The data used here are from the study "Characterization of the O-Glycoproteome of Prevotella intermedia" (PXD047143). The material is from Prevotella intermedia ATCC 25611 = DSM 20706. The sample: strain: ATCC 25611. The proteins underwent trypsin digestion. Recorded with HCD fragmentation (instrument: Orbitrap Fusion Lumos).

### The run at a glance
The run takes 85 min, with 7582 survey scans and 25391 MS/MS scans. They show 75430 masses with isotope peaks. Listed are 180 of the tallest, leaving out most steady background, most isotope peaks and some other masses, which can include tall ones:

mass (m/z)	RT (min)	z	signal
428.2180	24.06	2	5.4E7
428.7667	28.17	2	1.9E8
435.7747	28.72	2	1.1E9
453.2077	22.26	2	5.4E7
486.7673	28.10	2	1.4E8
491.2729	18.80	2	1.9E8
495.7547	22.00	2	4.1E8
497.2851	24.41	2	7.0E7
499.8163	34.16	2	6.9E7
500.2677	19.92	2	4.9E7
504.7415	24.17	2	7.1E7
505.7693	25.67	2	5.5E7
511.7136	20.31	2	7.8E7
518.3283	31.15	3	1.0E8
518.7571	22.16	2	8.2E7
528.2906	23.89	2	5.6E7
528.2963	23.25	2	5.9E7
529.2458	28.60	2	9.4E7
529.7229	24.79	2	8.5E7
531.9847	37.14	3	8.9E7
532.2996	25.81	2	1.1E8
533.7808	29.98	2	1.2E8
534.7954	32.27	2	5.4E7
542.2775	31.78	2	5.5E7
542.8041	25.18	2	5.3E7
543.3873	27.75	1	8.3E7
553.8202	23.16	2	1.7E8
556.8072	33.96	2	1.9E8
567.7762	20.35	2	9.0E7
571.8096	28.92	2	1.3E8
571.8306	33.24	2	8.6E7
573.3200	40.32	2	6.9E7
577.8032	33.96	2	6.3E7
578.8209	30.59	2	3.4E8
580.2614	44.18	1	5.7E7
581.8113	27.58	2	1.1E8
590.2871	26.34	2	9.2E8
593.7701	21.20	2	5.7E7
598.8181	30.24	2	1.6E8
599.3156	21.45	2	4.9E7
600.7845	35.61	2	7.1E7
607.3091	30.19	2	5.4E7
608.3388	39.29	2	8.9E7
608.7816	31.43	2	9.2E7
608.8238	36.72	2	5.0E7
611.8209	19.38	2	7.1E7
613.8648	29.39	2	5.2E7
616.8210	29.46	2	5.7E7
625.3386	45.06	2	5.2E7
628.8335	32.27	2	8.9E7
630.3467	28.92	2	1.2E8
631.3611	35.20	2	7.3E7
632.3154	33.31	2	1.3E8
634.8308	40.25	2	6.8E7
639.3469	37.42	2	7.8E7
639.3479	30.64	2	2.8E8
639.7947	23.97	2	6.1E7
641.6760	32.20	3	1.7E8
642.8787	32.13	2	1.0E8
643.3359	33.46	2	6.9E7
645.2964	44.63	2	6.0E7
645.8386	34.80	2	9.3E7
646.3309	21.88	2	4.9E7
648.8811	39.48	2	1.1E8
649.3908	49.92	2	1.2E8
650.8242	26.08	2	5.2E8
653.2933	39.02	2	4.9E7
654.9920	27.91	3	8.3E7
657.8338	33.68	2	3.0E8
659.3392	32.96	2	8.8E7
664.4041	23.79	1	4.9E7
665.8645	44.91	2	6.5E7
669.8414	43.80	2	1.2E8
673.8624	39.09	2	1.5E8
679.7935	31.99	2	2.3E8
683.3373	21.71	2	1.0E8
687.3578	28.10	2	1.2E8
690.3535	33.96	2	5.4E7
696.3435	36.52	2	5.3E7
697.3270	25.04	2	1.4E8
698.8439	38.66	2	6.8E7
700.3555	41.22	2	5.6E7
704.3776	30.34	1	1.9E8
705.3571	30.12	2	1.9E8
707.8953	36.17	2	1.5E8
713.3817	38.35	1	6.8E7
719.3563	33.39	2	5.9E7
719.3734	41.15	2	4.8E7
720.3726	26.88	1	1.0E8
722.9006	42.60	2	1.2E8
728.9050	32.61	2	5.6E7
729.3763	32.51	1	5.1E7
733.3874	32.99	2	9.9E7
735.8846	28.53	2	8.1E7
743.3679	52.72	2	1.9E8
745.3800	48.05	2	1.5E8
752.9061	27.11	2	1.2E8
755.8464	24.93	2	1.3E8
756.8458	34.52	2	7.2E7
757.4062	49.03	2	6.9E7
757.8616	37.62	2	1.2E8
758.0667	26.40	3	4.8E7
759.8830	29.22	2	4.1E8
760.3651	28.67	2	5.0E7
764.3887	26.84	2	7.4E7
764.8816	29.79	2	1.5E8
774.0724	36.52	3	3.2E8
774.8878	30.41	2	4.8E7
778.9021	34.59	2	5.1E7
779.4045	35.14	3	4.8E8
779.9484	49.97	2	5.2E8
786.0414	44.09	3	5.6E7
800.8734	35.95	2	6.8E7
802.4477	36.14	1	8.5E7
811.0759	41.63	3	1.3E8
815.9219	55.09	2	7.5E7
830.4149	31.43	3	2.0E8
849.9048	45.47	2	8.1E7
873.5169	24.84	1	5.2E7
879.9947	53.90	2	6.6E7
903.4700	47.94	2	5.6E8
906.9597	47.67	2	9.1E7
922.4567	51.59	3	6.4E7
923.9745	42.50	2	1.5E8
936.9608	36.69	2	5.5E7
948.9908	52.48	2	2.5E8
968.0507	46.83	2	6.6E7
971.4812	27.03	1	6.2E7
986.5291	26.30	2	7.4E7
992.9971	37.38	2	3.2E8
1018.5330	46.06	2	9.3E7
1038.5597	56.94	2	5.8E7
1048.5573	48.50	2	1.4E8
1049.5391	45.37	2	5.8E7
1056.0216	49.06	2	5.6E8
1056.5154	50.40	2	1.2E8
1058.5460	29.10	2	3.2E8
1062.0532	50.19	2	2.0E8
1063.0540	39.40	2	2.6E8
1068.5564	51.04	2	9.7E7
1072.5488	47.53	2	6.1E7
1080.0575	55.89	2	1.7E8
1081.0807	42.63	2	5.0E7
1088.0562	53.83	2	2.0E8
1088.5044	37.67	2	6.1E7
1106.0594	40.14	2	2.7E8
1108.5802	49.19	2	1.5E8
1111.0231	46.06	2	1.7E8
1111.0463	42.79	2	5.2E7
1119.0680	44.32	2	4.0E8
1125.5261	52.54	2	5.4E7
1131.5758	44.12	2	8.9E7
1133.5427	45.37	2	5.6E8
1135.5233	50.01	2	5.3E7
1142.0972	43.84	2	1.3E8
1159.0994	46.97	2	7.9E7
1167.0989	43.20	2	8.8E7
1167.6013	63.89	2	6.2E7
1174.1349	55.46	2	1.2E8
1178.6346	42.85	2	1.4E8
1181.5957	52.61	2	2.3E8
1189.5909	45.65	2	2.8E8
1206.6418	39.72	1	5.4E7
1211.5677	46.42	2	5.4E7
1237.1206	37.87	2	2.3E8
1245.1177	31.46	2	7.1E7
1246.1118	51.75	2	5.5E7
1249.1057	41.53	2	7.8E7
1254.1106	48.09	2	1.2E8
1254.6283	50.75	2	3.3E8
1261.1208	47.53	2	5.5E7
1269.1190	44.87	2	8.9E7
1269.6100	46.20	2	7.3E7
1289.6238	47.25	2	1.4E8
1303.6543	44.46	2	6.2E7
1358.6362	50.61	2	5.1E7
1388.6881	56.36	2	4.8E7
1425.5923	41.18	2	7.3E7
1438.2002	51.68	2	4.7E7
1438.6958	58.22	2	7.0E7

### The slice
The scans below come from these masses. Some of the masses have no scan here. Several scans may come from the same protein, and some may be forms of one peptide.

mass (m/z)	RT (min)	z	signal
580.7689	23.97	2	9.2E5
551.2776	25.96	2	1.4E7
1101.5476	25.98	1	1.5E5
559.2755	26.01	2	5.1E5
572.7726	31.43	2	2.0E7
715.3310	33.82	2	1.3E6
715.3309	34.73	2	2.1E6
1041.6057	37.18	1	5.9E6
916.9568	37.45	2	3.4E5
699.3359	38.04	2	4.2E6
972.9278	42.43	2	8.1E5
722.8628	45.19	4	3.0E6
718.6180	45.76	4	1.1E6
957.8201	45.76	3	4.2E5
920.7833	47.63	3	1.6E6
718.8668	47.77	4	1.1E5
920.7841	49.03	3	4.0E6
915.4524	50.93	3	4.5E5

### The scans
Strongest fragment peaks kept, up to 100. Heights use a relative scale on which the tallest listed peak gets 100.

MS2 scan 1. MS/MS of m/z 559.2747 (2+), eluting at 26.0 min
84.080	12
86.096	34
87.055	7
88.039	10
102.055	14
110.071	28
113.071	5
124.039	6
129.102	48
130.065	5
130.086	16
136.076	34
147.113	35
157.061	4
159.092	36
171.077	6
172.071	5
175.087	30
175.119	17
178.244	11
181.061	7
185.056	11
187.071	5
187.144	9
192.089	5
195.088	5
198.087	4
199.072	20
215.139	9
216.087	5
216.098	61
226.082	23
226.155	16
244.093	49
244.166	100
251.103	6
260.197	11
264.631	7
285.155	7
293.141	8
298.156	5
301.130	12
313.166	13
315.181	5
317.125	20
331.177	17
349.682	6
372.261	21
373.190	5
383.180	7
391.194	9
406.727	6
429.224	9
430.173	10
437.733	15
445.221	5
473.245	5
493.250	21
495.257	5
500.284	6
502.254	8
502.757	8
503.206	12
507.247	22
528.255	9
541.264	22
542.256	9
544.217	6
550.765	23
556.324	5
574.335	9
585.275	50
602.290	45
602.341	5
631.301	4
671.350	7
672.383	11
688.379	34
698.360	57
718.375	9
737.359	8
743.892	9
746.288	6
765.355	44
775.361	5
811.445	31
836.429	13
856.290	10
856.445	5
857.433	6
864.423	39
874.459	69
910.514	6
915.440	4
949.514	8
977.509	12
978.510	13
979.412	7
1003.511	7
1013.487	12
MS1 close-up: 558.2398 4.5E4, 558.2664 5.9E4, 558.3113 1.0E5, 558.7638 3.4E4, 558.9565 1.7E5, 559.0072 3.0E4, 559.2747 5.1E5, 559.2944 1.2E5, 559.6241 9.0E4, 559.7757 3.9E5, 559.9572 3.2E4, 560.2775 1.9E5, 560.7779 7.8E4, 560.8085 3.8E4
Top hit: NEWNW(ox)KPK
Est. probability: 90%
Identified fragments:
- 147.11: y1+
- 244.17: y2+
- 372.26: y3+
- 574.34: y4+
- 688.38: y5+
- 874.46: y6+
- 437.73: y6++
- 502.25: y7++
- 244.09: b2+
- 430.17: b3+
- 544.22: b4+
- 746.29: b5+
- 129.10: y1-H2O+
- 130.09: y1-NH3+
- 226.16: y2-H2O+
- 556.32: y4-H2O+
- 671.35: y5-NH3+
- 857.43: y6-NH3+
- 429.22: y6-NH3++
- 493.25: y7-H2O++
- 226.08: b2-H2O+
- 87.06: a1+
- 216.10: a2+
- 550.77: prec-NH3++
- 445.22: NW(ox)K internal
- 503.21: WNW(ox) internal
- 631.30: WNW(ox)K internal
- 84.08: imm(K-NH3)
- 102.06: imm(E)
- 159.09: imm(W)
- 502.76: y7++ isotope

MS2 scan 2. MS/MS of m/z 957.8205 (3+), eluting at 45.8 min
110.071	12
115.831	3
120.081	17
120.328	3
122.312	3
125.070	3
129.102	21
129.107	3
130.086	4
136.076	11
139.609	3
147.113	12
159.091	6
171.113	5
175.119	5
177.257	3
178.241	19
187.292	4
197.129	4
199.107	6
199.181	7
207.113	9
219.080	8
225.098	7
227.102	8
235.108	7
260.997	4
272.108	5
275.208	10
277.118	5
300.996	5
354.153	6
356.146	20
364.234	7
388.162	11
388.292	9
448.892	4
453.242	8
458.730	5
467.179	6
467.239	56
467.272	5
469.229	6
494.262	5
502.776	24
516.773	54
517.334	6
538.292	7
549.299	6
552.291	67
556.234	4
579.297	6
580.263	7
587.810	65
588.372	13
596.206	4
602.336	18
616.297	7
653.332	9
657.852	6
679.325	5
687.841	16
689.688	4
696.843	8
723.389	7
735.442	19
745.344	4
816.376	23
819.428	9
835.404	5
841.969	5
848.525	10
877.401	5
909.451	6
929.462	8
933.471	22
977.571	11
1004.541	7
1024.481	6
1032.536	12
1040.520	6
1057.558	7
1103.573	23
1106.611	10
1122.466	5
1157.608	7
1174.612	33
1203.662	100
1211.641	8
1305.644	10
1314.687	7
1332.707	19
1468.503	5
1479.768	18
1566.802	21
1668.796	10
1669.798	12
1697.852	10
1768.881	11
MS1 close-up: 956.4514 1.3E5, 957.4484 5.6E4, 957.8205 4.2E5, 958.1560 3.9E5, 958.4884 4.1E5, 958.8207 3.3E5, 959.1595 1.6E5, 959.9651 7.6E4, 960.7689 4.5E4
Top hit: LIHHNGFNVAAMSFEPEEIFAEIKK
Est. probability: 99%
Identified fragments:
- 147.11: y1+
- 275.21: y2+
- 388.29: y3+
- 517.33: y4+
- 588.37: y5+
- 735.44: y6+
- 848.53: y7+
- 977.57: y8+
- 1106.61: y9+
- 1203.66: y10+
- 602.34: y10++
- 1332.71: y11+
- 1479.77: y12+
- 1566.80: y13+
- 1697.85: y14+
- 1768.88: y15+
- 364.23: b3+
- 819.43: b7+
- 933.47: b8+
- 467.24: b8++
- 1032.54: b9+
- 516.77: b9++
- 1103.57: b10+
- 552.29: b10++
- 1174.61: b11+
- 587.81: b11++
- 1305.64: b12+
- 653.33: b12++
- 696.84: b13++
- 1668.80: b15+
- 129.10: y1-H2O+
- 130.09: y1-NH3+
- 1314.69: y11-H2O+
- 657.85: y11-H2O++
- 458.73: b8-NH3++
- 579.30: b11-NH3++
- 687.84: b13-H2O++
- 199.18: a2+
- 1004.54: a9+
- 171.11: VA internal
- 199.11: EP-CO internal
- 207.11: SF-CO internal
- 219.08: MS internal
- 227.10: EP internal
- 235.11: SF internal
- 277.12: FE internal
- 356.15: EPE internal
- 469.23: PEEI internal
- 616.30: PEEIF internal
- 110.07: imm(H)
- 120.08: imm(F)
- 1669.80: b15+ isotope

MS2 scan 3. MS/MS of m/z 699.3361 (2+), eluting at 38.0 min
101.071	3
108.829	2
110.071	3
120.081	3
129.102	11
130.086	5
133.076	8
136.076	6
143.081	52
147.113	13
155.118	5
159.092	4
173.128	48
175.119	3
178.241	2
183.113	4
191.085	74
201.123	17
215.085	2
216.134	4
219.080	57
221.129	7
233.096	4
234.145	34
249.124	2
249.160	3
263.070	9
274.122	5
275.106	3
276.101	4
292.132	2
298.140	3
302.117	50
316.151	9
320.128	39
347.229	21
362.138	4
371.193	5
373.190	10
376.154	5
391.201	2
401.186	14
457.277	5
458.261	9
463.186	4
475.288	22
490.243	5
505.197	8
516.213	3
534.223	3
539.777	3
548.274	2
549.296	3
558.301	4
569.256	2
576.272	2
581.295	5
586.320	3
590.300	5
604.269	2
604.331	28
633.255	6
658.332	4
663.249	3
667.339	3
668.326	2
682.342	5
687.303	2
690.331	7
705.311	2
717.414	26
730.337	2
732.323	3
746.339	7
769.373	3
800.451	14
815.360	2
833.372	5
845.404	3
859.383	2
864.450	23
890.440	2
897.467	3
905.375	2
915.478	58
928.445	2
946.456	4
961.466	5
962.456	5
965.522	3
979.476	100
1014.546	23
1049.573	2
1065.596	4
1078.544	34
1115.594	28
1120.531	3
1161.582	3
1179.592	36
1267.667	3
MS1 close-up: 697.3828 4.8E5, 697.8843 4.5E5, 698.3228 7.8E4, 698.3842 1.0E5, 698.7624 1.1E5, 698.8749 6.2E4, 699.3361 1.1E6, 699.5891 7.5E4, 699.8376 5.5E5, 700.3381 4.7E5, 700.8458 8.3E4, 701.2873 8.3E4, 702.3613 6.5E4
Top hit: SMTVDM(ox)LEQLSK
Est. probability: 99%
Identified fragments:
- 147.11: y1+
- 234.15: y2+
- 347.23: y3+
- 475.29: y4+
- 604.33: y5+
- 717.41: y6+
- 864.45: y7+
- 979.48: y8+
- 490.24: y8++
- 1078.54: y9+
- 539.78: y9++
- 1179.59: y10+
- 590.30: y10++
- 219.08: b2+
- 320.13: b3+
- 534.22: b5+
- 129.10: y1-H2O+
- 130.09: y1-NH3+
- 216.13: y2-H2O+
- 457.28: y4-H2O+
- 458.26: y4-NH3+
- 586.32: y5-H2O+
- 800.45: y7-CH4SO+
- 915.48: y8-CH4SO+
- 961.47: y8-H2O+
- 962.46: y8-NH3+
- 1014.55: y9-CH4SO+
- 1115.59: y10-CH4SO+
- 1161.58: y10-H2O+
- 558.30: y10-CH4SO++
- 581.30: y10-H2O++
- 302.12: b3-H2O+
- 401.19: b4-H2O+
- 516.21: b5-H2O+
- 663.25: b6-H2O+
- 859.38: b8-CH4SO+
- 905.38: b8-H2O+
- 191.09: a2+
- 292.13: a3+
- 667.34: prec-CH4SO++
- 690.33: prec-H2O++
- 173.13: TV-CO internal
- 183.11: TV-H2O internal
- 201.12: TV internal
- 215.09: MT-H2O internal
- 233.10: MT internal
- 263.07: DM(ox) internal
- 298.14: TVD-H2O internal
- 316.15: TVD internal
- 362.14: VDM(ox) internal
- 371.19: LEQ internal
- 376.15: DM(ox)L internal
- 463.19: TVDM(ox) internal
- 505.20: DM(ox)LE internal
- 101.07: imm(Q)

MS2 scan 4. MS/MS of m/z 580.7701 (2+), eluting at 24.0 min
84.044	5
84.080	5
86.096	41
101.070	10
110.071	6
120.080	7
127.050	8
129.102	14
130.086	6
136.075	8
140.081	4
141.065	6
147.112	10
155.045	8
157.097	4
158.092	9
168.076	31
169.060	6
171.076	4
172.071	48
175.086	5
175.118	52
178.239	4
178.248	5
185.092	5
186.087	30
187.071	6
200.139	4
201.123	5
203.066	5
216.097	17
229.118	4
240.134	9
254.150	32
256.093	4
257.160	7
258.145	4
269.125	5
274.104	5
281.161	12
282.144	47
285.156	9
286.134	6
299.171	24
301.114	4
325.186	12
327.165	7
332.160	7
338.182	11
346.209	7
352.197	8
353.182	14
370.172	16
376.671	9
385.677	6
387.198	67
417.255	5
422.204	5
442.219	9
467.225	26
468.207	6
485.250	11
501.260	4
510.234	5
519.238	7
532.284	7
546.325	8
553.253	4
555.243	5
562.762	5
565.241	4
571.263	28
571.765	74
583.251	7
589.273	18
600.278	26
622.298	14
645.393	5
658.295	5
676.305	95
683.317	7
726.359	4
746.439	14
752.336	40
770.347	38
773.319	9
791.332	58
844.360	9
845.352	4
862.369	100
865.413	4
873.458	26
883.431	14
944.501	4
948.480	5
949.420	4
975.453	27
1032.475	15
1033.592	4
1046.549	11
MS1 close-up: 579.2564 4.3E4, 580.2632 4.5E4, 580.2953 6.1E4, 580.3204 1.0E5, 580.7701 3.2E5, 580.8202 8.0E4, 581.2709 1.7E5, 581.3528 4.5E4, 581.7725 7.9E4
Top hit: QGIADSW(ox)PDR
Est. probability: 75%
Competing matches: other 25%
Identified fragments:
- 175.12: y1+
- 387.20: y3+
- 589.27: y4+
- 676.31: y5+
- 791.33: y6+
- 862.37: y7+
- 975.45: y8+
- 1032.48: y9+
- 186.09: b2+
- 299.17: b3+
- 370.17: y3-NH3+
- 571.26: y4-H2O+
- 658.30: y5-H2O+
- 773.32: y6-H2O+
- 844.36: y7-H2O+
- 168.08: b2-H2O+
- 169.06: b2-NH3+
- 281.16: b3-H2O+
- 282.14: b3-NH3+
- 352.20: b4-H2O+
- 353.18: b4-NH3+
- 467.23: b5-H2O+
- 468.21: b5-NH3+
- 555.24: b6-NH3+
- 101.07: a1+
- 158.09: a2+
- 571.77: prec-H2O++
- 187.07: AD internal
- 203.07: DS internal
- 256.09: ADS-H2O internal
- 274.10: ADS internal
- 84.04: imm(Q-NH3)
- 86.10: imm(L/I)

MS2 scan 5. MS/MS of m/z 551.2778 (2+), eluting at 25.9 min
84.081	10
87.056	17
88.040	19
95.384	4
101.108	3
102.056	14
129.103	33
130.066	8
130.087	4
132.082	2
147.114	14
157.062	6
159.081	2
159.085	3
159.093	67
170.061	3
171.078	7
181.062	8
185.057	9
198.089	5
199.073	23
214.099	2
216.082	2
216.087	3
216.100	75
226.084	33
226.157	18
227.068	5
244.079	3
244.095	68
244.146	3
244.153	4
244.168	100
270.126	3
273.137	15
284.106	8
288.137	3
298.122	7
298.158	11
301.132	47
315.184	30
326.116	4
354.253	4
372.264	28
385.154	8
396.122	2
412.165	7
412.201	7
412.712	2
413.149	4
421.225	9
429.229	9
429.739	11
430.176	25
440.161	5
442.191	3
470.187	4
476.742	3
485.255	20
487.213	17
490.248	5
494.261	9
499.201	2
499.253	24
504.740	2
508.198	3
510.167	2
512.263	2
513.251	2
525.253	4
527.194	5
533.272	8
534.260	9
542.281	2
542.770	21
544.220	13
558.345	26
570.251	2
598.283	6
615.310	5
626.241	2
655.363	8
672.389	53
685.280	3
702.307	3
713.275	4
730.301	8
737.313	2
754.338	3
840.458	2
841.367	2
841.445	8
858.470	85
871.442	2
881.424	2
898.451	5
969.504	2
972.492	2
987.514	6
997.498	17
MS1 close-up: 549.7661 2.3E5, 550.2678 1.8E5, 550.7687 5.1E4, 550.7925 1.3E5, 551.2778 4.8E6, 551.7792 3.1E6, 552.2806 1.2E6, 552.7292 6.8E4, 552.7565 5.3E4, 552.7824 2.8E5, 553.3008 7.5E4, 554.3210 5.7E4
Against scan 1, this peptide measures about 15.99 Da lighter. The peaks in common include scan 1's b2+, b3+, b4+, y1+, y2+ and y3+. Shifted by that mass, divided by the ion's charge: scan 1's b5+ to 730.30, y4+ to 558.35, y5+ to 672.39, y6+ to 858.47, y6++ to 429.74.
Top hit: NEWNWKPK
Est. probability: 99%
Identified fragments:
- 147.11: y1+
- 244.17: y2+
- 372.26: y3+
- 558.35: y4+
- 672.39: y5+
- 858.47: y6+
- 429.74: y6++
- 987.51: y7+
- 494.26: y7++
- 244.10: b2+
- 430.18: b3+
- 544.22: b4+
- 730.30: b5+
- 129.10: y1-H2O+
- 130.09: y1-NH3+
- 226.16: y2-H2O+
- 354.25: y3-H2O+
- 655.36: y5-NH3+
- 841.45: y6-NH3+
- 421.23: y6-NH3++
- 969.50: y7-H2O+
- 485.26: y7-H2O++
- 226.08: b2-H2O+
- 227.07: b2-NH3+
- 412.17: b3-H2O+
- 413.15: b3-NH3+
- 527.19: b4-NH3+
- 713.28: b5-NH3+
- 841.37: b6-NH3+
- 87.06: a1+
- 216.10: a2+
- 702.31: a5+
- 542.28: prec-H2O++
- 542.77: prec-NH3++
- 273.14: WN-CO internal
- 301.13: WN internal
- 315.18: WK internal
- 429.23: NWK internal
- 487.21: WNW internal
- 615.31: WNWK internal
- 84.08: imm(K-NH3)
- 101.11: imm(K)
- 102.06: imm(E)
- 159.09: imm(W)

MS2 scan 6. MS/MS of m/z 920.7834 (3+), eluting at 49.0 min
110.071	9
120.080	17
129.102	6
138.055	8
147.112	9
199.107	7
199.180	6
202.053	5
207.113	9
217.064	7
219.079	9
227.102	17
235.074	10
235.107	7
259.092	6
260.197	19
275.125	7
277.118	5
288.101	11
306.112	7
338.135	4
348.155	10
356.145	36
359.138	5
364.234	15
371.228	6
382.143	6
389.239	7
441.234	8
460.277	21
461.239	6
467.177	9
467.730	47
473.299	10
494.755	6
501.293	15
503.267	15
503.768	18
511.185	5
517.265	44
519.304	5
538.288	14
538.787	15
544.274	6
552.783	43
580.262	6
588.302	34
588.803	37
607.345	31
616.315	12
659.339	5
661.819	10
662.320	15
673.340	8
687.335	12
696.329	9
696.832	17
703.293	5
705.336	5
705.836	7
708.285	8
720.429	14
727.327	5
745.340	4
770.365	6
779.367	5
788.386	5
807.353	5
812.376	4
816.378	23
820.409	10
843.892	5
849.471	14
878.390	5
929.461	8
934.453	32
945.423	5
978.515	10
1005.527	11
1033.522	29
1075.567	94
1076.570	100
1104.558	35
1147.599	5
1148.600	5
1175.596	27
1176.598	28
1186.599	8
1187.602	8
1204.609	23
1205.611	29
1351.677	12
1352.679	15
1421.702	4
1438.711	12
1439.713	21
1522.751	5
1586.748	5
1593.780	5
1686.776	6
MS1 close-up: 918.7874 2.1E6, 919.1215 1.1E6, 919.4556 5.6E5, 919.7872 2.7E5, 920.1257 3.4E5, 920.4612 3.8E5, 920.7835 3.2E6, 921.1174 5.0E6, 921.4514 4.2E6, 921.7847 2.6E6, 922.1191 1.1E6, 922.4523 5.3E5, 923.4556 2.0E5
Top hit: LIHHN(deam)GFNVAAM(ox)SFEPEEIFAEIK
Est. probability: 99%
Identified fragments:
- 147.11: y1+
- 260.20: y2+
- 389.24: y3+
- 460.28: y4+
- 607.35: y5+
- 720.43: y6+
- 849.47: y7+
- 978.52: y8+
- 1075.57: y9+
- 538.29: y9++
- 1204.61: y10+
- 1351.68: y11+
- 1438.71: y12+
- 364.23: b3+
- 501.29: b4+
- 616.32: b5+
- 673.34: b6+
- 820.41: b7+
- 934.45: b8+
- 467.73: b8++
- 1033.52: b9+
- 517.27: b9++
- 1104.56: b10+
- 552.78: b10++
- 1175.60: b11+
- 588.30: b11++
- 661.82: b12++
- 705.34: b13++
- 129.10: y1-H2O+
- 371.23: y3-H2O+
- 1186.60: y10-H2O+
- 544.27: b10-NH3++
- 696.33: b13-H2O++
- 199.18: a2+
- 473.30: a4+
- 1005.53: a9+
- 1076.57: a10+
- 1147.60: a11+
- 199.11: EP-CO internal
- 207.11: SF-CO internal
- 217.06: M(ox)S-H2O internal
- 219.08: AM(ox) internal
- 227.10: EP internal
- 235.07: M(ox)S internal
- 235.11: SF internal
- 259.09: EE internal
- 275.13: HH internal
- 277.12: FE internal
- 288.10: AM(ox)S-H2O internal
- 306.11: AM(ox)S internal
- 338.14: EPE-H2O internal
- 348.16: FAE internal
- 356.15: EPE internal
- 382.14: M(ox)SF internal
- 461.24: EIFA internal
- 511.19: M(ox)SFE internal
- 687.34: PEEIFA internal
- 110.07: imm(H)
- 120.08: imm(F)
- 538.79: y9++ isotope
- 588.80: b11++ isotope
- 662.32: b12++ isotope
- 705.84: b13++ isotope
- 1148.60: a11+ isotope
- 1176.60: b11+ isotope
- 1187.60: y10-H2O+ isotope
- 1205.61: y10+ isotope
- 1352.68: y11+ isotope

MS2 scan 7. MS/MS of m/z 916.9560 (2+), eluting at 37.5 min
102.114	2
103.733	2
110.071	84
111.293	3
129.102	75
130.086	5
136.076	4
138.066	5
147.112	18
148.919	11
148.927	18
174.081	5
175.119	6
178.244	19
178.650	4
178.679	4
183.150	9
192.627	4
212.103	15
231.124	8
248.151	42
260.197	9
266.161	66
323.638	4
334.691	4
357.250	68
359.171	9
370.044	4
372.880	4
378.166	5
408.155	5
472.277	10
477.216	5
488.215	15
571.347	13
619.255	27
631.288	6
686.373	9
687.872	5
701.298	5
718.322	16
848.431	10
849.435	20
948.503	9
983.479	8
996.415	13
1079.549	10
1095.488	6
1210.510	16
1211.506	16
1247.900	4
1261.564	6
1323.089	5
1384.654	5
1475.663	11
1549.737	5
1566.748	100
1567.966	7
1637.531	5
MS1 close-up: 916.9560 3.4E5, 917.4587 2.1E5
Top hit: HKPNFEMVYDVDPLK as its M+1 isotope
Est. probability: 99%
Identified fragments:
- 147.11: y1+
- 260.20: y2+
- 357.25: y3+
- 472.28: y4+
- 571.35: y5+
- 686.37: y6+
- 849.44: y7+
- 948.50: y8+
- 1079.55: y9+
- 1566.75: y13+
- 266.16: b2+
- 983.48: b8+
- 1261.56: b10+
- 631.29: b10++
- 1475.66: b12+
- 129.10: y1-H2O+
- 130.09: y1-NH3+
- 1549.74: y13-NH3+
- 248.15: b2-H2O+
- 212.10: PN internal
- 359.17: PNF internal
- 378.17: VYD internal
- 488.22: PNFE internal
- 619.26: PNFEM internal
- 718.32: PNFEMV internal
- 110.07: imm(H)
- 136.08: imm(Y)

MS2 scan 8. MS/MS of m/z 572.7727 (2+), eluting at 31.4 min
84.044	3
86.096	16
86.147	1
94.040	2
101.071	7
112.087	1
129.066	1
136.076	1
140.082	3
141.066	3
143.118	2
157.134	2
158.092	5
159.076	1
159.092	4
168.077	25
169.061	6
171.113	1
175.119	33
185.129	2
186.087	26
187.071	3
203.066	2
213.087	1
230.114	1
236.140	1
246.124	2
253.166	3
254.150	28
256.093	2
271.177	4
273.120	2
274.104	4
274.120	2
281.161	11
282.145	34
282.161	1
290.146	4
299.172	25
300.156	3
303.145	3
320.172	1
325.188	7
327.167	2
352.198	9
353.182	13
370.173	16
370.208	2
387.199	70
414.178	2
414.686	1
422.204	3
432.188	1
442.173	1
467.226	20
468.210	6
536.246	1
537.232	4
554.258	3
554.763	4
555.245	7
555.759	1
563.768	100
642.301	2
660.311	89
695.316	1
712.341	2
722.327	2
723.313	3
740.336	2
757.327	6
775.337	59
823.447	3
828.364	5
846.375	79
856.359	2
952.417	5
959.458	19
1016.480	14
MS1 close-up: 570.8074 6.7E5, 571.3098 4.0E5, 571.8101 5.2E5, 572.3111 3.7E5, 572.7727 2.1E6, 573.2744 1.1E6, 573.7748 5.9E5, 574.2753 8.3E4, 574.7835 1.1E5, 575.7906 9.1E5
Top hit: QGIADSWPDR
Est. probability: 99%
Identified fragments:
- 175.12: y1+
- 290.15: y2+
- 387.20: y3+
- 660.31: y5+
- 775.34: y6+
- 846.38: y7+
- 959.46: y8+
- 1016.48: y9+
- 186.09: b2+
- 299.17: b3+
- 370.21: b4+
- 273.12: y2-NH3+
- 370.17: y3-NH3+
- 642.30: y5-H2O+
- 757.33: y6-H2O+
- 828.36: y7-H2O+
- 414.69: y7-H2O++
- 168.08: b2-H2O+
- 169.06: b2-NH3+
- 281.16: b3-H2O+
- 282.15: b3-NH3+
- 352.20: b4-H2O+
- 353.18: b4-NH3+
- 467.23: b5-H2O+
- 468.21: b5-NH3+
- 554.26: b6-H2O+
- 555.25: b6-NH3+
- 740.34: b7-H2O+
- 952.42: b9-H2O+
- 101.07: a1+
- 158.09: a2+
- 271.18: a3+
- 563.77: prec-H2O++
- 143.12: GI-CO internal
- 157.13: IA-CO internal
- 159.08: AD-CO internal
- 171.11: GI internal
- 185.13: IA internal
- 187.07: AD internal
- 203.07: DS internal
- 213.09: PD internal
- 246.12: SW-CO internal
- 256.09: ADS-H2O internal
- 274.10: ADS internal
- 274.12: SW internal
- 300.16: IAD internal
- 84.04: imm(Q-NH3)
- 86.10: imm(L/I)
- 112.09: imm(R-NH3)
- 159.09: imm(W)

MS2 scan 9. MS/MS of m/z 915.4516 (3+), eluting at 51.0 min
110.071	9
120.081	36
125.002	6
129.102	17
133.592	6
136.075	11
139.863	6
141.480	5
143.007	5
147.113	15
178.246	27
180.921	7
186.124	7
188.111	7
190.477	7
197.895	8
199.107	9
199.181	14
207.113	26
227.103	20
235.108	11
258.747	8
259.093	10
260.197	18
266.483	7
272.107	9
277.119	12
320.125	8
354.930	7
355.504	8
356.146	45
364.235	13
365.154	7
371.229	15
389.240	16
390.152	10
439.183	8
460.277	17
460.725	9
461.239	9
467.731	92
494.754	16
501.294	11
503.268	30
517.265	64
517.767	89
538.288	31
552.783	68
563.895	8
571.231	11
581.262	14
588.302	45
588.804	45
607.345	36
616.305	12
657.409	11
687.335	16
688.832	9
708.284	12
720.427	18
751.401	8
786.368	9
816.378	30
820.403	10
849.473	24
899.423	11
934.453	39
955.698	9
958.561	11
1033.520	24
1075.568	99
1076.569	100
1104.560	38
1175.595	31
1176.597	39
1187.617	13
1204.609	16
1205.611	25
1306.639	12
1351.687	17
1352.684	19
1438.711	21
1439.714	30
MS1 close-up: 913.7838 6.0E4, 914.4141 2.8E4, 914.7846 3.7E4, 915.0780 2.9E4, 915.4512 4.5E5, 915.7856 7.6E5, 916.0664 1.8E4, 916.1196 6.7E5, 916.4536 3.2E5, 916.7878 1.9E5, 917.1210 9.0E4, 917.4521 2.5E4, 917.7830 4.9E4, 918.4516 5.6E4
Compared with scan 6, this peptide measures about 16.00 Da lighter. The peaks in common include scan 6's y5+, y6+, y7+, y9+, y9++, y10+, y11+ and y12+.
Top hit: LIHHN(deam)GFNVAAMSFEPEEIFAEIK
Est. probability: 85%
Competing matches: LIHHNGFN(deam)VAAMSFEPEEIFAEIK 10%
The fragments leave the site open.
Identified fragments, assuming the first:
- 147.11: y1+
- 260.20: y2+
- 389.24: y3+
- 460.28: y4+
- 607.35: y5+
- 720.43: y6+
- 849.47: y7+
- 1075.57: y9+
- 538.29: y9++
- 1204.61: y10+
- 1351.69: y11+
- 1438.71: y12+
- 364.24: b3+
- 501.29: b4+
- 820.40: b7+
- 934.45: b8+
- 467.73: b8++
- 1033.52: b9+
- 517.27: b9++
- 1104.56: b10+
- 552.78: b10++
- 1175.60: b11+
- 588.30: b11++
- 1306.64: b12+
- 129.10: y1-H2O+
- 371.23: y3-H2O+
- 199.18: a2+
- 1076.57: a10+
- 199.11: EP-CO internal
- 207.11: SF-CO internal
- 227.10: EP internal
- 235.11: SF internal
- 259.09: EE internal
- 277.12: FE internal
- 320.13: N(deam)GF internal
- 356.15: EPE internal
- 390.15: HHN(deam) internal
- 461.24: EIFA internal
- 687.34: PEEIFA internal
- 110.07: imm(H)
- 120.08: imm(F)
- 588.80: b11++ isotope
- 1176.60: b11+ isotope
- 1352.68: y11+ isotope
- 1439.71: y12+ isotope

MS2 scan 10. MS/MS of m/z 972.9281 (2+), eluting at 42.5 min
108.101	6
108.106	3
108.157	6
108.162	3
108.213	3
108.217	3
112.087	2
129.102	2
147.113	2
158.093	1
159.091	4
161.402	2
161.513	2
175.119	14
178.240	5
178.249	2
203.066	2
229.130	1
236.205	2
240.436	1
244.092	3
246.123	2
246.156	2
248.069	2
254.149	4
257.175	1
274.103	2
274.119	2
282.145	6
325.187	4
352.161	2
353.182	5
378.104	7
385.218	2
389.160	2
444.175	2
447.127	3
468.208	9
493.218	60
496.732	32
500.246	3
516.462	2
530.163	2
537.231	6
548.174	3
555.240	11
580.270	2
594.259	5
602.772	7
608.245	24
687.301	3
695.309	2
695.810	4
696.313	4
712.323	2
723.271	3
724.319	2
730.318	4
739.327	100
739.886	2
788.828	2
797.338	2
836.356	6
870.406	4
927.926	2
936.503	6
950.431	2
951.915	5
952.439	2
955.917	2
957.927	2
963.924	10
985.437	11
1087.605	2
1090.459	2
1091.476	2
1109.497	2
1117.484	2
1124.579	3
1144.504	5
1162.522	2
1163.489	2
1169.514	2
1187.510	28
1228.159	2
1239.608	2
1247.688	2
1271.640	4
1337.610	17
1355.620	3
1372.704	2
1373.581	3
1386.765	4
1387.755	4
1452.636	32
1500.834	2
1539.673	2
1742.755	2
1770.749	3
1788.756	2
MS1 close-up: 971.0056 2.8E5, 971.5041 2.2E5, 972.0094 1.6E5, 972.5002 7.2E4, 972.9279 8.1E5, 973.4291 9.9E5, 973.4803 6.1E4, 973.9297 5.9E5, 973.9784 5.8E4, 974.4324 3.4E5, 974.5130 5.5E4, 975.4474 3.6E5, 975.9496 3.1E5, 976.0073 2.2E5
Top hit: (pyro)-QGIADSWPDRLDDSC(cam)AR
Est. probability: 99%
Identified fragments:
- 175.12: y1+
- 246.16: y2+
- 493.22: y4+
- 608.25: y5+
- 723.27: y6+
- 836.36: y7+
- 496.73: y8++
- 602.77: y10++
- 695.81: y11++
- 739.33: y12++
- 282.15: b3+
- 353.18: b4+
- 468.21: b5+
- 555.24: b6+
- 1109.50: b10+
- 1337.61: b12+
- 1452.64: b13+
- 1539.67: b14+
- 1770.75: b16+
- 158.09: y1-NH3+
- 229.13: y2-NH3+
- 389.16: y3-NH3+
- 1090.46: y9-NH3+
- 1187.51: y10-NH3+
- 594.26: y10-NH3++
- 1373.58: y11-NH3+
- 687.30: y11-NH3++
- 730.32: y12-H2O++
- 537.23: b6-H2O+
- 254.15: a3+
- 325.19: a4+
- 963.92: prec-H2O++
- 203.07: DS internal
- 246.12: SW-CO internal
- 248.07: SC(cam) internal
- 274.10: ADS internal
- 274.12: SW internal
- 385.22: DRL internal
- 500.25: DRLD internal
- 712.32: PDRLDD internal
- 112.09: imm(R-NH3)
- 159.09: imm(W)
- 696.31: y11++ isotope

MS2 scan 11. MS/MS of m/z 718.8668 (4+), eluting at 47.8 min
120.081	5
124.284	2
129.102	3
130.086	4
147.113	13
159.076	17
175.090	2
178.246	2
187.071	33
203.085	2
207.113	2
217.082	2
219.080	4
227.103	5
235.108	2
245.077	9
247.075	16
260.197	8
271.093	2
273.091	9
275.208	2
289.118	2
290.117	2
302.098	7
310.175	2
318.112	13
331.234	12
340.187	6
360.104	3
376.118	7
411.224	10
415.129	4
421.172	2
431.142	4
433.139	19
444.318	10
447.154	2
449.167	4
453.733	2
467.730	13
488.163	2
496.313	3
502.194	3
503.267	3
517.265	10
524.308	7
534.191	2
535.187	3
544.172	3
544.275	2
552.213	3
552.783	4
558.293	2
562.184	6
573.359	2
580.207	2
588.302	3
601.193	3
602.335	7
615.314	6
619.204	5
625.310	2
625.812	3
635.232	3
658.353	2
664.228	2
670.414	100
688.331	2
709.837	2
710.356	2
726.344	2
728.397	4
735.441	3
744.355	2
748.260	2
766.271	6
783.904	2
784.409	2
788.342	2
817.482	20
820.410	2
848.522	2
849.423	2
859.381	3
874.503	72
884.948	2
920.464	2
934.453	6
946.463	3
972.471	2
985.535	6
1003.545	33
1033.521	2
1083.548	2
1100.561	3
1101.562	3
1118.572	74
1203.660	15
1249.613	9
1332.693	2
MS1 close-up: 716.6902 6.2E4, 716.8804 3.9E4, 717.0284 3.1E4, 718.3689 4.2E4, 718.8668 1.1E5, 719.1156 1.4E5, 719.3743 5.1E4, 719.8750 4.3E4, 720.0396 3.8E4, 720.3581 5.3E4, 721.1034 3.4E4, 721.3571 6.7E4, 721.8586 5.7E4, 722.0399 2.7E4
Relative to scan 2, the neutral mass is about 1.00 Da heavier. The peaks in common include that scan's y1+, y2+, y6+, y7+, y10+, y10++ and y11+. Moved by the same mass, divided by the ion's charge: scan 2's b7+ to 820.41, b8+ to 934.45, b8++ to 467.73, b9+ to 1033.52, b9++ to 517.27.
Top hit: LIHHN(deam)GFNVAAMSFEPEEIFAEIKK
Est. probability: 80%
Competing matches: other 20%
Identified fragments:
- 147.11: y1+
- 275.21: y2+
- 735.44: y6+
- 848.52: y7+
- 1203.66: y10+
- 602.34: y10++
- 1332.69: y11+
- 783.90: y13++
- 849.42: y14++
- 884.95: y15++
- 920.46: y16++
- 1100.56: y19++
- 820.41: b7+
- 934.45: b8+
- 467.73: b8++
- 1033.52: b9+
- 517.27: b9++
- 552.78: b10++
- 588.30: b11++
- 129.10: y1-H2O+
- 130.09: y1-NH3+
- 544.28: b10-NH3++
- 688.33: b13-H2O++
- 120.08: imm(F)
- 784.41: y13++ isotope

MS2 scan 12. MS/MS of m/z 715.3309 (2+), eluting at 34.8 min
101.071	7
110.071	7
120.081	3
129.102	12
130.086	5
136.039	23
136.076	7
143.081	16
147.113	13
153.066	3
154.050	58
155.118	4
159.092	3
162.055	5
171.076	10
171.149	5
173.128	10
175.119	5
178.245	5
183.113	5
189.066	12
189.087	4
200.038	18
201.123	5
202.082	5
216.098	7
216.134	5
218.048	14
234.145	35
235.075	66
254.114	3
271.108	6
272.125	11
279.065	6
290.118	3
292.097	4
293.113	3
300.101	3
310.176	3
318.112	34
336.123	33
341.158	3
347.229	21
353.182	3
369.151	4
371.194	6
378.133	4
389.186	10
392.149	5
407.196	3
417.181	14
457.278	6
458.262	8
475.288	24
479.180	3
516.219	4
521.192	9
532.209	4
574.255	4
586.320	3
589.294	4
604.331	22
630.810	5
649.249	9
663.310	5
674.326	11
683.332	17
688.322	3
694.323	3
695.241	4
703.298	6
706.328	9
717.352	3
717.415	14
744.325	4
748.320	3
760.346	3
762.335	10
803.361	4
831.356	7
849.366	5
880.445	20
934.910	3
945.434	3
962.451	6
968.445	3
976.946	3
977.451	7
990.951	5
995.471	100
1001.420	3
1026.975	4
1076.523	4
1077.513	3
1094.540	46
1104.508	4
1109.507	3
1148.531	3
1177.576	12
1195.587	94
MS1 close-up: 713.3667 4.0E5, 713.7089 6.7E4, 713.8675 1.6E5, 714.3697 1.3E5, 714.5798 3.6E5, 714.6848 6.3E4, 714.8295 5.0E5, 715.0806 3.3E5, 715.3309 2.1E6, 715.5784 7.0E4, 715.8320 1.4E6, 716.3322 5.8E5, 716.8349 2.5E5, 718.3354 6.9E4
Compared with scan 3, the neutral mass is about 31.99 Da heavier. Recurring here: scan 3's y1+, y2+, y3+, y4+, y5+ and y6+.
Top hit: SM(ox)TVDM(diox)LEQLSK
Est. probability: 90%
Identified fragments:
- 147.11: y1+
- 234.15: y2+
- 347.23: y3+
- 475.29: y4+
- 604.33: y5+
- 717.42: y6+
- 880.45: y7+
- 995.47: y8+
- 1094.54: y9+
- 1195.59: y10+
- 235.08: b2+
- 336.12: b3+
- 129.10: y1-H2O+
- 130.09: y1-NH3+
- 216.13: y2-H2O+
- 457.28: y4-H2O+
- 458.26: y4-NH3+
- 586.32: y5-H2O+
- 1076.52: y9-H2O+
- 1077.51: y9-NH3+
- 1177.58: y10-H2O+
- 589.29: y10-H2O++
- 171.08: b2-CH4SO+
- 272.13: b3-CH4SO+
- 318.11: b3-H2O+
- 371.19: b4-CH4SO+
- 417.18: b4-H2O+
- 532.21: b5-H2O+
- 649.25: b6-CH4SO+
- 695.24: b6-H2O+
- 762.34: b7-CH4SO+
- 683.33: prec-CH4SO++
- 706.33: prec-H2O++
- 173.13: TV-CO internal
- 183.11: TV-H2O internal
- 201.12: TV internal
- 279.07: DM(diox) internal
- 378.13: VDM(diox) internal
- 392.15: DM(diox)L internal
- 479.18: TVDM(diox) internal
- 521.19: DM(diox)LE internal
- 101.07: imm(Q)

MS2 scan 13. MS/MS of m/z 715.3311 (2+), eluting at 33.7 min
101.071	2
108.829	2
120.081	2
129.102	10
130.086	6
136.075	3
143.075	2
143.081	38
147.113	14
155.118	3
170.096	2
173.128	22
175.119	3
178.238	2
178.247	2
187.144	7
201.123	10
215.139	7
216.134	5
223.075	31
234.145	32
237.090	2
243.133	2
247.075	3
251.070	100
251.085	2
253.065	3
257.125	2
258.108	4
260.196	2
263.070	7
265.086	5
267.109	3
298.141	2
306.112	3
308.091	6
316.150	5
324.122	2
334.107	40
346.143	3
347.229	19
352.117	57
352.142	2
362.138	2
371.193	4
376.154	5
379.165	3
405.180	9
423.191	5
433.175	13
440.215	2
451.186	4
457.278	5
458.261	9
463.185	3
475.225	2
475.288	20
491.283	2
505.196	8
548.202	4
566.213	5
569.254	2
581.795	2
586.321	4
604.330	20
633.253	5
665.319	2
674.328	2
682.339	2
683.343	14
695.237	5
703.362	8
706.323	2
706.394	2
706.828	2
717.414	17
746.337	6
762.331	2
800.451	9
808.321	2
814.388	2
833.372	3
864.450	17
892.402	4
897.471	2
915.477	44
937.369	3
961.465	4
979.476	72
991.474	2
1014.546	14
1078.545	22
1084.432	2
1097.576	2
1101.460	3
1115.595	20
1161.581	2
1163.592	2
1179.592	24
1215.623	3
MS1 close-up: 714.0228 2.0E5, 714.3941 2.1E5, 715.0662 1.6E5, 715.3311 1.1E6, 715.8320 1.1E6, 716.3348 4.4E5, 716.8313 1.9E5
The same precursor as scan 12. A modification may sit on another residue here, which would move the fragments between the two sites. Shared peaks include scan 12's y1+, y2+, y3+, y4+, y5+ and y6+.
Top hit: SM(diox)TVDM(ox)LEQLSK
Est. probability: 85%
Competing matches: other 15%
Identified fragments:
- 147.11: y1+
- 234.15: y2+
- 347.23: y3+
- 475.29: y4+
- 604.33: y5+
- 717.41: y6+
- 864.45: y7+
- 979.48: y8+
- 1078.55: y9+
- 1179.59: y10+
- 251.07: b2+
- 352.12: b3+
- 451.19: b4+
- 566.21: b5+
- 129.10: y1-H2O+
- 130.09: y1-NH3+
- 216.13: y2-H2O+
- 457.28: y4-H2O+
- 458.26: y4-NH3+
- 586.32: y5-H2O+
- 800.45: y7-CH4SO+
- 915.48: y8-CH4SO+
- 961.47: y8-H2O+
- 1014.55: y9-CH4SO+
- 1115.60: y10-CH4SO+
- 1161.58: y10-H2O+
- 334.11: b3-H2O+
- 433.18: b4-H2O+
- 548.20: b5-H2O+
- 695.24: b6-H2O+
- 762.33: b7-CH4SO+
- 808.32: b7-H2O+
- 937.37: b8-H2O+
- 223.08: a2+
- 324.12: a3+
- 423.19: a4+
- 706.32: prec-H2O++
- 173.13: TV-CO internal
- 201.12: TV internal
- 215.14: LE-CO internal
- 237.09: M(diox)T-CO internal
- 243.13: LE internal
- 247.08: M(diox)T-H2O internal
- 258.11: EQ internal
- 263.07: DM(ox) internal
- 265.09: M(diox)T internal
- 298.14: TVD-H2O internal
- 316.15: TVD internal
- 362.14: VDM(ox) internal
- 371.19: LEQ internal
- 376.15: DM(ox)L internal
- 463.19: TVDM(ox) internal
- 475.23: VDM(ox)L internal
- 505.20: DM(ox)LE internal
- 101.07: imm(Q)
- 706.83: prec-H2O++ isotope

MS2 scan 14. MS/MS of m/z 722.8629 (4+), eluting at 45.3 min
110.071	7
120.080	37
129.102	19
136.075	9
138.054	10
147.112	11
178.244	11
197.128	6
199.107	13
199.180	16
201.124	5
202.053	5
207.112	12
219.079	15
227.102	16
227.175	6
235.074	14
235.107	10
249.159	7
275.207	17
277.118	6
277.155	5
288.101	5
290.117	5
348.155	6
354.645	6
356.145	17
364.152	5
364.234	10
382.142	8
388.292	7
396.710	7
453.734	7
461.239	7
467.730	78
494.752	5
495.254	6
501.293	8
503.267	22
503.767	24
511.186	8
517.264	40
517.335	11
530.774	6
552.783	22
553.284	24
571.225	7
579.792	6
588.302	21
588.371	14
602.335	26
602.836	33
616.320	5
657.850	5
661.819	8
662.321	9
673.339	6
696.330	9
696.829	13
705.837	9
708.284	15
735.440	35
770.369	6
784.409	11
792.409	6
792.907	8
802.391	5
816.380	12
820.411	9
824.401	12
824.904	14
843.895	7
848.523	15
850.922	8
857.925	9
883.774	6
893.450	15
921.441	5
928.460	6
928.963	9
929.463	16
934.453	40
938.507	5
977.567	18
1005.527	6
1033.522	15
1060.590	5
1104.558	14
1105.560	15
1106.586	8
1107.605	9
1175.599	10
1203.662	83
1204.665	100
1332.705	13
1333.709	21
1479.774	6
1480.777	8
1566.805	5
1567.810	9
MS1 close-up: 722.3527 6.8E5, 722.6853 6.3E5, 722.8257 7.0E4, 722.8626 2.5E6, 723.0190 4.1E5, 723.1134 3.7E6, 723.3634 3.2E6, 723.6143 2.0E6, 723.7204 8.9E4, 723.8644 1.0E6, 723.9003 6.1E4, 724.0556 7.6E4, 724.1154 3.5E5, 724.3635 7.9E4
Against scan 6, this peptide measures about 128.09 Da heavier. The peaks in common include that scan's b9+, b9++, b10+, b10++, b11+, b11++, b12++ and y1+. Shifted by that mass: scan 6's y2+ to 388.29 (y3+ here), y3+ to 517.34 (y4+ here), y4+ to 588.37 (y5+ here), y5+ to 735.44 (y6+ here), y6+ to 848.52 (y7+ here).
Top hit: LIHHN(deam)GFNVAAM(ox)SFEPEEIFAEIKK
Est. probability: 98%
Identified fragments:
- 147.11: y1+
- 275.21: y2+
- 388.29: y3+
- 517.34: y4+
- 588.37: y5+
- 735.44: y6+
- 848.52: y7+
- 977.57: y8+
- 1203.66: y10+
- 602.34: y10++
- 1332.71: y11+
- 1479.77: y12+
- 1566.81: y13+
- 928.46: y16++
- 227.18: b2+
- 364.23: b3+
- 501.29: b4+
- 616.32: b5+
- 673.34: b6+
- 820.41: b7+
- 934.45: b8+
- 467.73: b8++
- 1033.52: b9+
- 517.26: b9++
- 1104.56: b10+
- 552.78: b10++
- 1175.60: b11+
- 588.30: b11++
- 661.82: b12++
- 129.10: y1-H2O+
- 657.85: y11-H2O++
- 579.79: b11-NH3++
- 696.33: b13-H2O++
- 199.18: a2+
- 1005.53: a9+
- 199.11: EP-CO internal
- 207.11: SF-CO internal
- 219.08: AM(ox) internal
- 227.10: EP internal
- 235.07: M(ox)S internal
- 235.11: SF internal
- 277.12: FE internal
- 290.12: AAM(ox) internal
- 348.16: FAE internal
- 356.15: EPE internal
- 364.15: SFE internal
- 382.14: M(ox)SF internal
- 461.24: EIFA internal
- 511.19: M(ox)SFE internal
- 110.07: imm(H)
- 120.08: imm(F)
- 553.28: b10++ isotope
- 602.84: y10++ isotope
- 662.32: b12++ isotope
- 696.83: b13-H2O++ isotope
- 928.96: y16++ isotope
- 929.46: y16++ 2nd isotope
- 1105.56: b10+ isotope
- 1204.67: y10+ isotope
- 1480.78: y12+ isotope
- 1567.81: y13+ isotope

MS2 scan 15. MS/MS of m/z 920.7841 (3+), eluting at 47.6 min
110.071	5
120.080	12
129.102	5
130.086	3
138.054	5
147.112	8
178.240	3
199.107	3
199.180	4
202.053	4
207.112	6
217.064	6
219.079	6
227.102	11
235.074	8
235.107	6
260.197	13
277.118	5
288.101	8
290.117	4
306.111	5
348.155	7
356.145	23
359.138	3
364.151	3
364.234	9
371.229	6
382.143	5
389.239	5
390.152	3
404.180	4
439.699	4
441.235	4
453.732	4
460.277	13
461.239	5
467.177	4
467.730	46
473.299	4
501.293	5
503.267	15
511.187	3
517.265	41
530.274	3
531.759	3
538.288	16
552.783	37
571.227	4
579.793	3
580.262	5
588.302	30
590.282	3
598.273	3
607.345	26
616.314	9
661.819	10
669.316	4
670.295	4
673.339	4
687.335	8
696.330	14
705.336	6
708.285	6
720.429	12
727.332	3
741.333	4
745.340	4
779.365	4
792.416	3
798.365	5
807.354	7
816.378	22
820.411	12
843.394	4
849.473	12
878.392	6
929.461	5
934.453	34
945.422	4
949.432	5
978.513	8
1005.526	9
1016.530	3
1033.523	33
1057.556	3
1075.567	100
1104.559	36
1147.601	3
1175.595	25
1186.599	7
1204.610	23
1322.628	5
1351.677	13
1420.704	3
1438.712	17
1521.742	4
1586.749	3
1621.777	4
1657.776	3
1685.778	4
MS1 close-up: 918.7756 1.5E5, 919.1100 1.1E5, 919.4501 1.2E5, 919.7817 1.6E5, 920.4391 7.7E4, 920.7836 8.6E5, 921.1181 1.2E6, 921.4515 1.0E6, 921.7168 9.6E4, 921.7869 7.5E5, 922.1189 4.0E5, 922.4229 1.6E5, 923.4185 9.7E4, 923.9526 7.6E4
Same precursor as scan 6. The peaks in common include scan 6's y6+, y7+, y8+, y9+, y9++, y10+, y11+ and y12+.
Top hit: LIHHN(deam)GFNVAAM(ox)SFEPEEIFAEIK
Est. probability: 99%
Identified fragments:
- 147.11: y1+
- 260.20: y2+
- 389.24: y3+
- 460.28: y4+
- 607.35: y5+
- 720.43: y6+
- 849.47: y7+
- 978.51: y8+
- 1075.57: y9+
- 538.29: y9++
- 1204.61: y10+
- 1351.68: y11+
- 1438.71: y12+
- 364.23: b3+
- 501.29: b4+
- 616.31: b5+
- 673.34: b6+
- 820.41: b7+
- 934.45: b8+
- 467.73: b8++
- 1033.52: b9+
- 517.27: b9++
- 1104.56: b10+
- 552.78: b10++
- 1175.60: b11+
- 588.30: b11++
- 1322.63: b12+
- 661.82: b12++
- 705.34: b13++
- 1685.78: b15+
- 843.39: b15++
- 129.10: y1-H2O+
- 130.09: y1-NH3+
- 371.23: y3-H2O+
- 1057.56: y9-H2O+
- 1186.60: y10-H2O+
- 1420.70: y12-H2O+
- 1521.74: y13-CH4SO+
- 579.79: b11-NH3++
- 696.33: b13-H2O++
- 1621.78: b15-CH4SO+
- 199.18: a2+
- 473.30: a4+
- 792.42: a7+
- 1005.53: a9+
- 1147.60: a11+
- 1657.78: a15+
- 199.11: EP-CO internal
- 207.11: SF-CO internal
- 217.06: M(ox)S-H2O internal
- 219.08: AM(ox) internal
- 227.10: EP internal
- 235.07: M(ox)S internal
- 235.11: SF internal
- 277.12: FE internal
- 288.10: AM(ox)S-H2O internal
- 290.12: AAM(ox) internal
- 306.11: AM(ox)S internal
- 348.16: FAE internal
- 356.15: EPE internal
- 364.15: SFE internal
- 382.14: M(ox)SF internal
- 390.15: HHN(deam) internal
- 461.24: EIFA internal
- 511.19: M(ox)SFE internal
- 687.34: PEEIFA internal
- 110.07: imm(H)
- 120.08: imm(F)

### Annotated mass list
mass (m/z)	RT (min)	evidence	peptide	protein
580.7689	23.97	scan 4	QGIADSW(ox)PDR (uncertain)	L-threonine 3-dehydrogenase (A0AAD1BG63), if the peptide is right
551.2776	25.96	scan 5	NEWNWKPK	L-threonine 3-dehydrogenase (A0AAD1BG63)
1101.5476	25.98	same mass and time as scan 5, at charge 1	NEWNWKPK	L-threonine 3-dehydrogenase (A0AAD1BG63)
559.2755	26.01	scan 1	NEWNW(ox)KPK	L-threonine 3-dehydrogenase (A0AAD1BG63)
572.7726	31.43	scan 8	QGIADSWPDR	L-threonine 3-dehydrogenase (A0AAD1BG63)
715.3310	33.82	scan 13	SM(diox)TVDM(ox)LEQLSK	L-threonine 3-dehydrogenase (A0AAD1BG63)
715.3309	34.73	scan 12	SM(ox)TVDM(diox)LEQLSK	L-threonine 3-dehydrogenase (A0AAD1BG63)
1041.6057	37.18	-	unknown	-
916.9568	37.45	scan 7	HKPNFEMVYDVDPLK as its M+1 isotope	L-threonine 3-dehydrogenase (A0AAD1BG63)
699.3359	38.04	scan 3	SMTVDM(ox)LEQLSK	L-threonine 3-dehydrogenase (A0AAD1BG63)
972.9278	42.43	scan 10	(pyro)-QGIADSWPDRLDDSC(cam)AR	L-threonine 3-dehydrogenase (A0AAD1BG63)
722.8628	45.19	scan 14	LIHHN(deam)GFNVAAM(ox)SFEPEEIFAEIKK	L-threonine 3-dehydrogenase (A0AAD1BG63)
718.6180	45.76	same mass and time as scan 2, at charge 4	LIHHNGFNVAAMSFEPEEIFAEIKK	L-threonine 3-dehydrogenase (A0AAD1BG63)
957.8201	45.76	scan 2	LIHHNGFNVAAMSFEPEEIFAEIKK	L-threonine 3-dehydrogenase (A0AAD1BG63)
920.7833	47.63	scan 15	LIHHN(deam)GFNVAAM(ox)SFEPEEIFAEIK	L-threonine 3-dehydrogenase (A0AAD1BG63)
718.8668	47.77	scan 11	LIHHN(deam)GFNVAAMSFEPEEIFAEIKK (uncertain)	L-threonine 3-dehydrogenase (A0AAD1BG63), if the peptide is right
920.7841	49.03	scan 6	LIHHN(deam)GFNVAAM(ox)SFEPEEIFAEIK	L-threonine 3-dehydrogenase (A0AAD1BG63)
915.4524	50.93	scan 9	LIHHN(deam)GFNVAAMSFEPEEIFAEIK (site uncertain)	L-threonine 3-dehydrogenase (A0AAD1BG63)

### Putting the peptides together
- Scans 1, 2, 3, 5, 6, 7, 8, 9, 10, 12, 13, 14 and 15: 7 peptides of L-threonine 3-dehydrogenase (PI172_0022, A0AAD1BG63). These scans cover residues 246-310 and 315-326 of its 329 residues. Scans 4 and 11 may belong here too.